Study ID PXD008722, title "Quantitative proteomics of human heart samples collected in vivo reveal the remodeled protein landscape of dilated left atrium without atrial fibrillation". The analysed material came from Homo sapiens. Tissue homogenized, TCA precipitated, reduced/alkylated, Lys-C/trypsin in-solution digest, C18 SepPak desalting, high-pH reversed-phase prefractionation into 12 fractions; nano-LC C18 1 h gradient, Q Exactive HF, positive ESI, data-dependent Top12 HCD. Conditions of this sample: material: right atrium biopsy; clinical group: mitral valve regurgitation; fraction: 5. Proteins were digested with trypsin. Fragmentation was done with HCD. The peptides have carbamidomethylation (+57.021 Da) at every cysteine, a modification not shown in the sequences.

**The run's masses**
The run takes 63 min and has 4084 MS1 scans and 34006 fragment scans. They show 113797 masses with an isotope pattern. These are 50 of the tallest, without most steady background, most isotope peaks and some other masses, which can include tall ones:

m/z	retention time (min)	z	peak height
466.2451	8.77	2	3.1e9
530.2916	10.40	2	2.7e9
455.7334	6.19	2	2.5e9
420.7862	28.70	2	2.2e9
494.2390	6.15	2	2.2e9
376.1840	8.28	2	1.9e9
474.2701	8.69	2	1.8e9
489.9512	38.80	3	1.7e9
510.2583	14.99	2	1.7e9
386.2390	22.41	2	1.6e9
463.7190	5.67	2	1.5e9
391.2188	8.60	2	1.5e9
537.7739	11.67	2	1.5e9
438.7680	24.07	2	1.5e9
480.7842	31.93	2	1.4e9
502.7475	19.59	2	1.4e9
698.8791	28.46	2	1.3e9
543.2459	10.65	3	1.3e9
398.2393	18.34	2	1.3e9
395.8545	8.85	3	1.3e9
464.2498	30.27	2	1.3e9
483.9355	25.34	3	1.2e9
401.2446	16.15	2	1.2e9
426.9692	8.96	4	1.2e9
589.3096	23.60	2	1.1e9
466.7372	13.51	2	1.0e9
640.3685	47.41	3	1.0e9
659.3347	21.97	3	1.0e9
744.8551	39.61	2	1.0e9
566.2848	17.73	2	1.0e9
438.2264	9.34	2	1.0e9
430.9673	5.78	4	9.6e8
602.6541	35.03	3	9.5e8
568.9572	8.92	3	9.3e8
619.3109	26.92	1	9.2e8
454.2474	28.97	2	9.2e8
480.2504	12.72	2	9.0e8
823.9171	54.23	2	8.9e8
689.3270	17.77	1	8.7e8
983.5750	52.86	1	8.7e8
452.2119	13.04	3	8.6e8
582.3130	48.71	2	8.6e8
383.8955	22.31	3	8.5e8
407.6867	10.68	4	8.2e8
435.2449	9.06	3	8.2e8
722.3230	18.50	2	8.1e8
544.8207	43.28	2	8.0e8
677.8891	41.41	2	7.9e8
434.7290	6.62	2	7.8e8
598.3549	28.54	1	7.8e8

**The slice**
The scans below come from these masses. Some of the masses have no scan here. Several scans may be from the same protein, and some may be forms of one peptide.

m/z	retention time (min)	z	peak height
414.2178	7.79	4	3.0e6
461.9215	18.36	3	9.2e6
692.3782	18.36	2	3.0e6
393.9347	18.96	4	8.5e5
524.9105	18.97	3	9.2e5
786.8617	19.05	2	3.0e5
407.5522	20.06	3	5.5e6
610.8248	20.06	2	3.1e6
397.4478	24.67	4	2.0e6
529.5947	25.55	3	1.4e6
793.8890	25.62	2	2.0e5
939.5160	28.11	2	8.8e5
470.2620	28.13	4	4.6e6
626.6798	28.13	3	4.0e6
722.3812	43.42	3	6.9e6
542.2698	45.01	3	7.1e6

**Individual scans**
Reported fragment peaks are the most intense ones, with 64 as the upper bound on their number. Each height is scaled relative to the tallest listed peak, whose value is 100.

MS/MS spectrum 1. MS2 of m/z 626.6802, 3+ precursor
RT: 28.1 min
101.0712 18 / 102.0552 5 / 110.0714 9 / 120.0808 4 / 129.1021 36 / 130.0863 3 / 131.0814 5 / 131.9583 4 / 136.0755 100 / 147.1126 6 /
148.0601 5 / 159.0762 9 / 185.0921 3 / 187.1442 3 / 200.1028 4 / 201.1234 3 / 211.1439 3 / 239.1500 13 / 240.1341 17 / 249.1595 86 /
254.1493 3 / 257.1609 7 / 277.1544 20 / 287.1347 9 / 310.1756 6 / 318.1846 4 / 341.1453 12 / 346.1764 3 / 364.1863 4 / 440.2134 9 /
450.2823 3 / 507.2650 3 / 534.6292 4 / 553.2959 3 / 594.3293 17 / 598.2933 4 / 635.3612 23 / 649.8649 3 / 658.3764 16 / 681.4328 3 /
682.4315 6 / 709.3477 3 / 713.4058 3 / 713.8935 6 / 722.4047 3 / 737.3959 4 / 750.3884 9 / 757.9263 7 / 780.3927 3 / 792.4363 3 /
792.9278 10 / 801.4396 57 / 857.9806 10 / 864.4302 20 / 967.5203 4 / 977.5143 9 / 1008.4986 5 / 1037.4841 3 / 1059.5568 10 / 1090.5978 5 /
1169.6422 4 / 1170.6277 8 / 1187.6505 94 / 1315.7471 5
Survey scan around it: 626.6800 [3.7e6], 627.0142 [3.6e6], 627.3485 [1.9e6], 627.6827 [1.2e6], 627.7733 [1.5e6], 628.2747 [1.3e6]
ID: YLSAQKPLLNDGQFRK [confident, 99%]
From: Carnitine O-palmitoyltransferase 2, mitochondrial (CPT2, P23786)
Peaks accounted for: y1 at 147.1126, y3 at 450.2823, y5 at 635.3612, y5²⁺ at 318.1846, y6 at 750.3884, y7 at 864.4302, y8 at 977.5143, y9 at 1090.5978, y10 at 1187.6505, y10²⁺ at 594.3293, y11 at 1315.7471, y11²⁺ at 658.3764, y12²⁺ at 722.4047, y13²⁺ at 757.9263, y14²⁺ at 801.4396, y14³⁺ at 534.6292, y15²⁺ at 857.9806, b2 at 277.1544, b3 at 364.1863, y1-H2O at 129.1021, y1-NH3 at 130.0863, y10-H2O at 1169.6422, y10-NH3 at 1170.6277, y11-NH3²⁺ at 649.8649, y12-H2O²⁺ at 713.4058, y12-NH3²⁺ at 713.8935, y14-H2O²⁺ at 792.4363, y14-NH3²⁺ at 792.9278, b3-H2O at 346.1764, a2 at 249.1595, int(SA-CO) at 131.0814, int(SA) at 159.0762, int(AQ) at 200.1028, int(LS) at 201.1234, int(PL) at 211.1439, int(QK) at 257.1609, int(SAQ) at 287.1347, int(PLLND) at 553.2959, Q immonium at 101.0712, F immonium at 120.0808, Y immonium at 136.0755

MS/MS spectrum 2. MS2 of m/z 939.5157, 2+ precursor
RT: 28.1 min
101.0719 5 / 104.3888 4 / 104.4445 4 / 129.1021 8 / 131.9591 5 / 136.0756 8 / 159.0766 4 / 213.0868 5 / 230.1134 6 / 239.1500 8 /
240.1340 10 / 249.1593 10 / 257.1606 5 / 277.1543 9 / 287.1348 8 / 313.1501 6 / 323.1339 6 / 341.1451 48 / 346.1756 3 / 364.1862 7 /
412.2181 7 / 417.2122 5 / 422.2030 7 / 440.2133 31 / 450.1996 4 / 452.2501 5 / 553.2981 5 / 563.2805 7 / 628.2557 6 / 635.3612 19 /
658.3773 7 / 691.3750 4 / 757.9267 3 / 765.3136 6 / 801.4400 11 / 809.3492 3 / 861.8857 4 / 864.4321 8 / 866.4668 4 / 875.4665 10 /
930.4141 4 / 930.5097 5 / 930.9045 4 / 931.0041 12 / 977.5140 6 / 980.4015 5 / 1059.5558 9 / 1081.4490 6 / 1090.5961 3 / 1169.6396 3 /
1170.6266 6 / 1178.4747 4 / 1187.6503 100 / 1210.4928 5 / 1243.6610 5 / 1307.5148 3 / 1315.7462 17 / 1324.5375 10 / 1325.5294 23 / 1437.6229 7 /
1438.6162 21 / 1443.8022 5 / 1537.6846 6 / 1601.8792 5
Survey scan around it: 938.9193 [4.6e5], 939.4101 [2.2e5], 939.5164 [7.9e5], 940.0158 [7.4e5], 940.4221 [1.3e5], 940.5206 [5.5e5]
The same neutral mass as scan 1, at another charge and at about the same time. The peaks in common include that scan's y7, y8, y9, y10, y11, y11²⁺, y13²⁺ and y14²⁺.
ID: YLSAQKPLLNDGQFRK [confident, 99%]
From: Carnitine O-palmitoyltransferase 2, mitochondrial (CPT2, P23786)
Peaks accounted for: y5 at 635.3612, y7 at 864.4321, y8 at 977.5140, y9 at 1090.5961, y10 at 1187.6503, y11 at 1315.7462, y11²⁺ at 658.3773, y12 at 1443.8022, y13²⁺ at 757.9267, y14 at 1601.8792, y14²⁺ at 801.4400, b2 at 277.1543, b3 at 364.1862, b5 at 563.2805, b6 at 691.3750, b11 at 1243.6610, b15²⁺ at 866.4668, y1-H2O at 129.1021, y10-H2O at 1169.6396, y10-NH3 at 1170.6266, b3-H2O at 346.1756, b4-H2O at 417.2122, a2 at 249.1593, precursor-H2O²⁺ at 930.5097, precursor-NH3²⁺ at 931.0041, int(SA) at 159.0766, int(QK) at 257.1606, int(SAQ) at 287.1348, int(PLLND) at 553.2981, Q immonium at 101.0719, Y immonium at 136.0756

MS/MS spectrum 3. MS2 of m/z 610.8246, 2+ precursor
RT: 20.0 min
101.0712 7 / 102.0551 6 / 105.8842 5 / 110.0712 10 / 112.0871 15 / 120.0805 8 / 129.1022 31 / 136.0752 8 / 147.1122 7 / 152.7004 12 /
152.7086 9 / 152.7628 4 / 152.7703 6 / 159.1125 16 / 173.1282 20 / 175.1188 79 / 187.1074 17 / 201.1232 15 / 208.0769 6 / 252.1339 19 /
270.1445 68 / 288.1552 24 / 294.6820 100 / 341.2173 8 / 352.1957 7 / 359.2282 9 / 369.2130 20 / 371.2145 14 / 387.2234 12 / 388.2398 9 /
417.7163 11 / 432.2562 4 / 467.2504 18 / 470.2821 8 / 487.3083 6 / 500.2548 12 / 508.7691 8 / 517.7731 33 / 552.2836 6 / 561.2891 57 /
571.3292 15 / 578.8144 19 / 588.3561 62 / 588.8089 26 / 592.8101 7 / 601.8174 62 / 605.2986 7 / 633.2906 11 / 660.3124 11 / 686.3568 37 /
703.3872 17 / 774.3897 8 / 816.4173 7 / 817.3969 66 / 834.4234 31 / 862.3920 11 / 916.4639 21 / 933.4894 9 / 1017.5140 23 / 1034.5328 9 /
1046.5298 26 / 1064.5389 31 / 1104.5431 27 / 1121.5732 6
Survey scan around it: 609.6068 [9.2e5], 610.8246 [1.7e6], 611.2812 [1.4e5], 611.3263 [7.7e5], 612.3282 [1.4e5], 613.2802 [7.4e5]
ID: VSTVMDTVGRR [confident, 99%]
From: Complex I assembly factor ACAD9, mitochondrial (ACAD9, Q9H845)
Peaks accounted for: y1 at 175.1188, y3 at 388.2398, y4 at 487.3083, y5 at 588.3561, y5²⁺ at 294.6820, y6 at 703.3872, y6²⁺ at 352.1957, y7 at 834.4234, y7²⁺ at 417.7163, y8 at 933.4894, y8²⁺ at 467.2504, y9 at 1034.5328, y9²⁺ at 517.7731, y10 at 1121.5732, y10²⁺ at 561.2891, b2 at 187.1074, b3 at 288.1552, b4 at 387.2234, b6 at 633.2906, b10 at 1046.5298, y3-NH3 at 371.2145, y4-NH3 at 470.2821, y5-NH3 at 571.3292, y6-NH3 at 686.3568, y7-H2O at 816.4173, y7-NH3 at 817.3969, y8-NH3 at 916.4639, y9-NH3 at 1017.5140, y9-H2O²⁺ at 508.7691, y10-NH3 at 1104.5431, y10-H2O²⁺ at 552.2836, b3-H2O at 270.1445, b4-H2O at 369.2130, b5-H2O at 500.2548, a2 at 159.1125, a4 at 359.2282, a6 at 605.2986, precursor-H2O²⁺ at 601.8174, int(TV-CO) at 173.1282, int(TV) at 201.1232, R-NH3 immonium at 112.0871

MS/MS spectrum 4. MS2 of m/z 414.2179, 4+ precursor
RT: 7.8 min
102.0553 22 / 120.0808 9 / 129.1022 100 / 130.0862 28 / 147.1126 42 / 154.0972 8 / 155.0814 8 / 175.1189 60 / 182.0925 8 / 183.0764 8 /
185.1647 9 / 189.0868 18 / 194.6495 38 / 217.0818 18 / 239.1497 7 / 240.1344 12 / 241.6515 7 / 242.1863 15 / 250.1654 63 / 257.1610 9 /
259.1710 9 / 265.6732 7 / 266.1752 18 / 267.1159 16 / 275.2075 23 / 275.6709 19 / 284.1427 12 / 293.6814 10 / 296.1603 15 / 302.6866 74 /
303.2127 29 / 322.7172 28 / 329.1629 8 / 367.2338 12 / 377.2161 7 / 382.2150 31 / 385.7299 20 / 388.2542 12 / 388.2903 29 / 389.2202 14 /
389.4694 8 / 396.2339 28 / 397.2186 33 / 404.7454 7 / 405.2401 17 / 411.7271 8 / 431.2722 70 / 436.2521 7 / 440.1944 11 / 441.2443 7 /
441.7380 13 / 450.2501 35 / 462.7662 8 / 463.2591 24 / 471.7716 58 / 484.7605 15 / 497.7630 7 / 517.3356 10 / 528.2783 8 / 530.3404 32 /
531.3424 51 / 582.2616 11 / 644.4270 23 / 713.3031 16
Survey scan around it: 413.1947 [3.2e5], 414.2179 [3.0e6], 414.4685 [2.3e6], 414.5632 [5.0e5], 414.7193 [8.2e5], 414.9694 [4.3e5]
ID: unassigned

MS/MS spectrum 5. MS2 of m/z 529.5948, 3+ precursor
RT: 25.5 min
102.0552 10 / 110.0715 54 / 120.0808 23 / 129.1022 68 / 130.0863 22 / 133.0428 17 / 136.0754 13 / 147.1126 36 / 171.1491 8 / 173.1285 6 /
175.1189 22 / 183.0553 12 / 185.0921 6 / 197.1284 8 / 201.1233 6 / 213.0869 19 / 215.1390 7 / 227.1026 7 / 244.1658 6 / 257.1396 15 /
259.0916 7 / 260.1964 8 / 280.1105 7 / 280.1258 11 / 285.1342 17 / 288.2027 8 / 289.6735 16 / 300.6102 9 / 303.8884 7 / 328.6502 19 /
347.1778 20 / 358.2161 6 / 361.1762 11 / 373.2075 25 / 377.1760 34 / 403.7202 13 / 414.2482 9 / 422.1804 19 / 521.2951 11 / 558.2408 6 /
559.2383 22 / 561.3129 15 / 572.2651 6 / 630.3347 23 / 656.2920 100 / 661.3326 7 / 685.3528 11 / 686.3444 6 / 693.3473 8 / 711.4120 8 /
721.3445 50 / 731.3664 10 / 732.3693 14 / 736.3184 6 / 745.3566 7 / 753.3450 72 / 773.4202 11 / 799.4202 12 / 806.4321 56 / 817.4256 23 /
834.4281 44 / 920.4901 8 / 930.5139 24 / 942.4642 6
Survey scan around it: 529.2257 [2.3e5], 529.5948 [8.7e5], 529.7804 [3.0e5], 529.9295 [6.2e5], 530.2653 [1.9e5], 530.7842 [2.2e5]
ID: SIRGFCLPPHCSR [confident, 99%]
From: Creatine kinase B-type (CKB, P12277)
Peaks accounted for: y1 at 175.1189, y3 at 422.1804, y4 at 559.2383, y4²⁺ at 280.1258, y5 at 656.2920, y5²⁺ at 328.6502, y6 at 753.3450, y6²⁺ at 377.1760, b2 at 201.1233, b4 at 414.2482, b5 at 561.3129, b6 at 721.3445, b6²⁺ at 361.1762, b7 at 834.4281, y6-NH3 at 736.3184, a2 at 173.1285, a6 at 693.3473, a7 at 806.4321, H immonium at 110.0715, F immonium at 120.0808, C(cam) immonium at 133.0428
Probably mixed in: HFVGMLPEK (2+, m/z 529.28): y1 at 147.1126, b2 at 285.1342, y3 at 373.2075, b5 at 572.2651, b6 at 685.3528, y7 at 773.4202, y8 at 920.4901

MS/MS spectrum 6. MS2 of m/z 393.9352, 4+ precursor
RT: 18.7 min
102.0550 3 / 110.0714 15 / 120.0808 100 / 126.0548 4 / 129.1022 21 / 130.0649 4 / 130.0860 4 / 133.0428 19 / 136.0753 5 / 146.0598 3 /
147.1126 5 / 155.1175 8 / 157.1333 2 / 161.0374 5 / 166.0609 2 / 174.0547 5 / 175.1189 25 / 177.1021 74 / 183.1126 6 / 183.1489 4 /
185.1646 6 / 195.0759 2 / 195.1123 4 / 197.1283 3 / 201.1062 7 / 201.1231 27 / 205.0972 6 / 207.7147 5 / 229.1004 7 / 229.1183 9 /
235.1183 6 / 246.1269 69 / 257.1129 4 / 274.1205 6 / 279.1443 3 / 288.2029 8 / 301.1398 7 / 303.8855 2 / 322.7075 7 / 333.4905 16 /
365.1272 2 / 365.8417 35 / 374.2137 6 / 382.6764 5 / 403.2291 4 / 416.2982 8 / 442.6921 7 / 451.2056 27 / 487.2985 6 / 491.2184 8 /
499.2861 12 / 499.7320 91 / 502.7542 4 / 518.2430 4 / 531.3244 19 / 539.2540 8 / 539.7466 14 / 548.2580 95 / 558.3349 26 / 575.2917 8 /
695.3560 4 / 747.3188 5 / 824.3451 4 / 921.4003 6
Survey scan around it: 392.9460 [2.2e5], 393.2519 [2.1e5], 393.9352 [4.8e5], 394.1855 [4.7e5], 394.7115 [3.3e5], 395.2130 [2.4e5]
ID: GFCLPPHCSRGER [confident, 99%]
From: Creatine kinase B-type (CKB, P12277)
Peaks accounted for: y1 at 175.1189, y6²⁺ at 382.6764, y7²⁺ at 451.2056, y7³⁺ at 301.1398, y8²⁺ at 499.7320, y8³⁺ at 333.4905, y9²⁺ at 548.2580, y9³⁺ at 365.8417, b2 at 205.0972, b3 at 365.1272, y6-NH3 at 747.3188, y7-NH3²⁺ at 442.6921, y8-NH3²⁺ at 491.2184, y9-H2O²⁺ at 539.2540, y9-NH3²⁺ at 539.7466, a2 at 177.1021, int(PP) at 195.1123, int(PH) at 235.1183, int(CL-CO) at 246.1269, int(CL) at 274.1205, int(FCLP) at 518.2430, E immonium at 102.0550, H immonium at 110.0714, F immonium at 120.0808, C(cam) immonium at 133.0428

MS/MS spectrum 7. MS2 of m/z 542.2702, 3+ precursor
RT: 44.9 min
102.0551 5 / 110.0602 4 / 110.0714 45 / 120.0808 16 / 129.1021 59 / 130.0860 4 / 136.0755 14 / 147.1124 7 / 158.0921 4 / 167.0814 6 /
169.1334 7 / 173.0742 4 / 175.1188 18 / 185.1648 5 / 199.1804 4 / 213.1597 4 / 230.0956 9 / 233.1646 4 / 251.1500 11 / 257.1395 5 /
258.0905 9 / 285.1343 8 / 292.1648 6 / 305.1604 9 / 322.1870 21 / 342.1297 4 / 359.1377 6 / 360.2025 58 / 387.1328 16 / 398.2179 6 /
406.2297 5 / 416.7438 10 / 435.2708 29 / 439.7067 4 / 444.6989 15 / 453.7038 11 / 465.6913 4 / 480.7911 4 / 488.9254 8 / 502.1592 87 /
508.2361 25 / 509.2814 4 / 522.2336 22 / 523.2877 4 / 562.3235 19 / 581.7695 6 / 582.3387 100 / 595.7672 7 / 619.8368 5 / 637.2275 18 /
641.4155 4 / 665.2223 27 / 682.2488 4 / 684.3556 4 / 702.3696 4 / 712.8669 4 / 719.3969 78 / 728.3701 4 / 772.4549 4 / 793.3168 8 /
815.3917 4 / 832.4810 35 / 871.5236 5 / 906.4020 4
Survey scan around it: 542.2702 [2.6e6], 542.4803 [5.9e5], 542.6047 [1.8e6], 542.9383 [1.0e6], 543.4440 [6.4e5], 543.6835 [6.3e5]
ID: none found

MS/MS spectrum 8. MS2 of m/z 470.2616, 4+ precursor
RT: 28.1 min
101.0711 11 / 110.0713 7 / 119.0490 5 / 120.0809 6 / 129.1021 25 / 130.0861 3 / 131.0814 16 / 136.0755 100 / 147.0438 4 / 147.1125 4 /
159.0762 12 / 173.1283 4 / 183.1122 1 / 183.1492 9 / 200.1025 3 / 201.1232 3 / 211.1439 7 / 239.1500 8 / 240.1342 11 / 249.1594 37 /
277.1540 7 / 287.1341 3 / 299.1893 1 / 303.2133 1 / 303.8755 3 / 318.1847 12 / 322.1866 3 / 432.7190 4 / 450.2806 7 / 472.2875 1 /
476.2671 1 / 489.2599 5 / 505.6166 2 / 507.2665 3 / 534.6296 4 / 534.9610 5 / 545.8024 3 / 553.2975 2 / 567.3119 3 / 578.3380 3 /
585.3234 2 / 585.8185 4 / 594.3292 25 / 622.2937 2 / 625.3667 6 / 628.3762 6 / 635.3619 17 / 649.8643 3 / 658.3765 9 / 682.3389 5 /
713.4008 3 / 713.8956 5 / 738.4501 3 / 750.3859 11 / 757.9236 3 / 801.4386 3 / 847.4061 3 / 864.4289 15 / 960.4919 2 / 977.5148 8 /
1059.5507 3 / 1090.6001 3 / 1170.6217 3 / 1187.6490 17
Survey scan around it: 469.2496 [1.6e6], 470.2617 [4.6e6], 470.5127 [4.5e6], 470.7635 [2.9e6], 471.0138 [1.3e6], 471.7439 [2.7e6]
Same neutral mass as scan 2, at another charge and at about the same time. Recurring here: scan 2's y5, y7, y8, y9, y10, y11²⁺, y13²⁺ and y14²⁺.
ID: YLSAQKPLLNDGQFRK [confident, 99%]
From: Carnitine O-palmitoyltransferase 2, mitochondrial (CPT2, P23786)
Peaks accounted for: y1 at 147.1125, y2 at 303.2133, y3 at 450.2806, y4 at 578.3380, y5 at 635.3619, y5²⁺ at 318.1847, y6 at 750.3859, y7 at 864.4289, y7²⁺ at 432.7190, y8 at 977.5148, y8²⁺ at 489.2599, y9 at 1090.6001, y9²⁺ at 545.8024, y10 at 1187.6490, y10²⁺ at 594.3292, y11²⁺ at 658.3765, y13²⁺ at 757.9236, y13³⁺ at 505.6166, y14²⁺ at 801.4386, y14³⁺ at 534.6296, b2 at 277.1540, y1-H2O at 129.1021, y1-NH3 at 130.0861, y7-NH3 at 847.4061, y8-NH3 at 960.4919, y10-NH3 at 1170.6217, y10-H2O²⁺ at 585.3234, y10-NH3²⁺ at 585.8185, y11-NH3²⁺ at 649.8643, y12-H2O²⁺ at 713.4008, y12-NH3²⁺ at 713.8956, a2 at 249.1594, int(SA-CO) at 131.0814, int(SA) at 159.0762, int(LS-CO) at 173.1283, int(LS-H2O) at 183.1122, int(PL-CO) at 183.1492, int(AQ) at 200.1025, int(LS) at 201.1232, int(PL) at 211.1439, int(SAQ) at 287.1341, int(PLLND) at 553.2975, Q immonium at 101.0711, F immonium at 120.0809, Y immonium at 136.0755, y14³⁺ M+1 at 534.9610

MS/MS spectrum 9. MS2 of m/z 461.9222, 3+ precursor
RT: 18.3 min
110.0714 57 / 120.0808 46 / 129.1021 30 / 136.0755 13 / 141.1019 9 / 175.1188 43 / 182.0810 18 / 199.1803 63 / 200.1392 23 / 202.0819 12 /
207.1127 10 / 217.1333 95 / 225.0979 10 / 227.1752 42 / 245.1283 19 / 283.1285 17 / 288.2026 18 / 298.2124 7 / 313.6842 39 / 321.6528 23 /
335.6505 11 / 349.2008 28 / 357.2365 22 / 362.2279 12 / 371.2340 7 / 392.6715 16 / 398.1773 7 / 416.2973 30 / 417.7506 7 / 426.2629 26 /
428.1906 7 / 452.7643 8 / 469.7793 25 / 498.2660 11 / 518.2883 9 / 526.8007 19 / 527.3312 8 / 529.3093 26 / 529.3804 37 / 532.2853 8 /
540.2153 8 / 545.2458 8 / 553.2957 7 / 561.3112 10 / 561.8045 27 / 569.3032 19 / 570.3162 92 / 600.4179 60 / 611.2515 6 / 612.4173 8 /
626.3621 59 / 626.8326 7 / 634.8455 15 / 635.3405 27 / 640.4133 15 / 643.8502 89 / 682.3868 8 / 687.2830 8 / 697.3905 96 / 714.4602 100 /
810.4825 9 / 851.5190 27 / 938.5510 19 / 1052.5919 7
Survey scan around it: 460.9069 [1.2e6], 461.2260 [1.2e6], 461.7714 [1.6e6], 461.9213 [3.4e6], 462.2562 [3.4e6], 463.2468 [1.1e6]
ID: PFSNSHNALKLR [confident, 99%]
From: Creatine kinase B-type (CKB, P12277)
Peaks accounted for: y1 at 175.1188, y2 at 288.2026, y3 at 416.2973, y4 at 529.3804, y5 at 600.4179, y6 at 714.4602, y7 at 851.5190, y7²⁺ at 426.2629, y8 at 938.5510, y8²⁺ at 469.7793, y9 at 1052.5919, y9²⁺ at 526.8007, y10²⁺ at 570.3162, y11²⁺ at 643.8502, b2 at 245.1283, b6²⁺ at 335.6505, b7²⁺ at 392.6715, b8²⁺ at 428.1906, y3-NH3²⁺ at 200.1392, y7-NH3²⁺ at 417.7506, y9-NH3²⁺ at 518.2883, y10-H2O²⁺ at 561.3112, y10-NH3²⁺ at 561.8045, y11-H2O²⁺ at 634.8455, y11-NH3²⁺ at 635.3405, a2 at 217.1333, int(SN) at 202.0819, int(SH) at 225.0979, H immonium at 110.0714, F immonium at 120.0808

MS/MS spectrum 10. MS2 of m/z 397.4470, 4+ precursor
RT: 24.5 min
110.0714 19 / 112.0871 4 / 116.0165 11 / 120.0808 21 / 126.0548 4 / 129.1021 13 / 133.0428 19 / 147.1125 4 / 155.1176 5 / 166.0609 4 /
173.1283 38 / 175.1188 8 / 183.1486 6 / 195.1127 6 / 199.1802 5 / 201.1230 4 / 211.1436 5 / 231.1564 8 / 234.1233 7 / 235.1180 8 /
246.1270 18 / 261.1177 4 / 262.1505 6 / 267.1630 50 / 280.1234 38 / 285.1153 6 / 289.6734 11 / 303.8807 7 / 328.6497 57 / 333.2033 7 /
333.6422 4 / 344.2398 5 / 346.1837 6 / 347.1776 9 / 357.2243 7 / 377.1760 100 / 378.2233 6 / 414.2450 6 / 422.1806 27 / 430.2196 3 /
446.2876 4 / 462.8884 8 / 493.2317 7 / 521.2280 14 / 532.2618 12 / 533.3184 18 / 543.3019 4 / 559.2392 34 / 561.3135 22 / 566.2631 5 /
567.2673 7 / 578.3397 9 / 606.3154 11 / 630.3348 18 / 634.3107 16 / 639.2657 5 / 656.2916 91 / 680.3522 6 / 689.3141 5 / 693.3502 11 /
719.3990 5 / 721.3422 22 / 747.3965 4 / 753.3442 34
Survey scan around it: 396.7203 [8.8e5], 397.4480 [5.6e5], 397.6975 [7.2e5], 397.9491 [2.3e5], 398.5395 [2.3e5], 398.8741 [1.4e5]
Same neutral mass as scan 5, at another charge. Shared peaks include that scan's y1, y3, y4, y4²⁺, y5, y5²⁺, y6 and y6²⁺.
ID: SIRGFCLPPHCSR [confident, 99%]
From: Creatine kinase B-type (CKB, P12277)
Peaks accounted for: y1 at 175.1188, y2 at 262.1505, y3 at 422.1806, y4 at 559.2392, y4²⁺ at 280.1234, y5 at 656.2916, y5²⁺ at 328.6497, y6 at 753.3442, y6²⁺ at 377.1760, y11³⁺ at 462.8884, b2 at 201.1230, b3 at 357.2243, b4 at 414.2450, b5 at 561.3135, b6 at 721.3422, y5-NH3 at 639.2657, b5-H2O at 543.3019, a2 at 173.1283, a5 at 533.3184, a6 at 693.3502, int(LP-CO) at 183.1486, int(PP) at 195.1127, int(LP) at 211.1436, int(PH) at 235.1180, int(RGFC) at 521.2280, H immonium at 110.0714, R-NH3 immonium at 112.0871, F immonium at 120.0808, C(cam) immonium at 133.0428

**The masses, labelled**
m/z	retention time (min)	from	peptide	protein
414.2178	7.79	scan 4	unknown	-
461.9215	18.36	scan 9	PFSNSHNALKLR	CKB
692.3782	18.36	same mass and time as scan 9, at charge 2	PFSNSHNALKLR	CKB
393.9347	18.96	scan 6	GFCLPPHCSRGER	CKB
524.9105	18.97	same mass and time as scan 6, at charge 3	GFCLPPHCSRGER	CKB
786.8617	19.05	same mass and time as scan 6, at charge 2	GFCLPPHCSRGER	CKB
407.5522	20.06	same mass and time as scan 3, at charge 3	VSTVMDTVGRR	ACAD9
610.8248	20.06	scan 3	VSTVMDTVGRR	ACAD9
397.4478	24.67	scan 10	SIRGFCLPPHCSR	CKB
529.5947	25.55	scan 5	SIRGFCLPPHCSR	CKB
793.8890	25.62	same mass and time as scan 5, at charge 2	SIRGFCLPPHCSR	CKB
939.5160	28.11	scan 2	YLSAQKPLLNDGQFRK	CPT2
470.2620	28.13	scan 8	YLSAQKPLLNDGQFRK	CPT2
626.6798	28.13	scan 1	YLSAQKPLLNDGQFRK	CPT2
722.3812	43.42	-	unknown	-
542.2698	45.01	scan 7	unknown	-

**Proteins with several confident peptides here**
- Scans 5, 6, 9 and 10: 3 peptides of Creatine kinase B-type (CKB, P12277). These scans cover residues 2-13 and 136-151 of its 381 residues.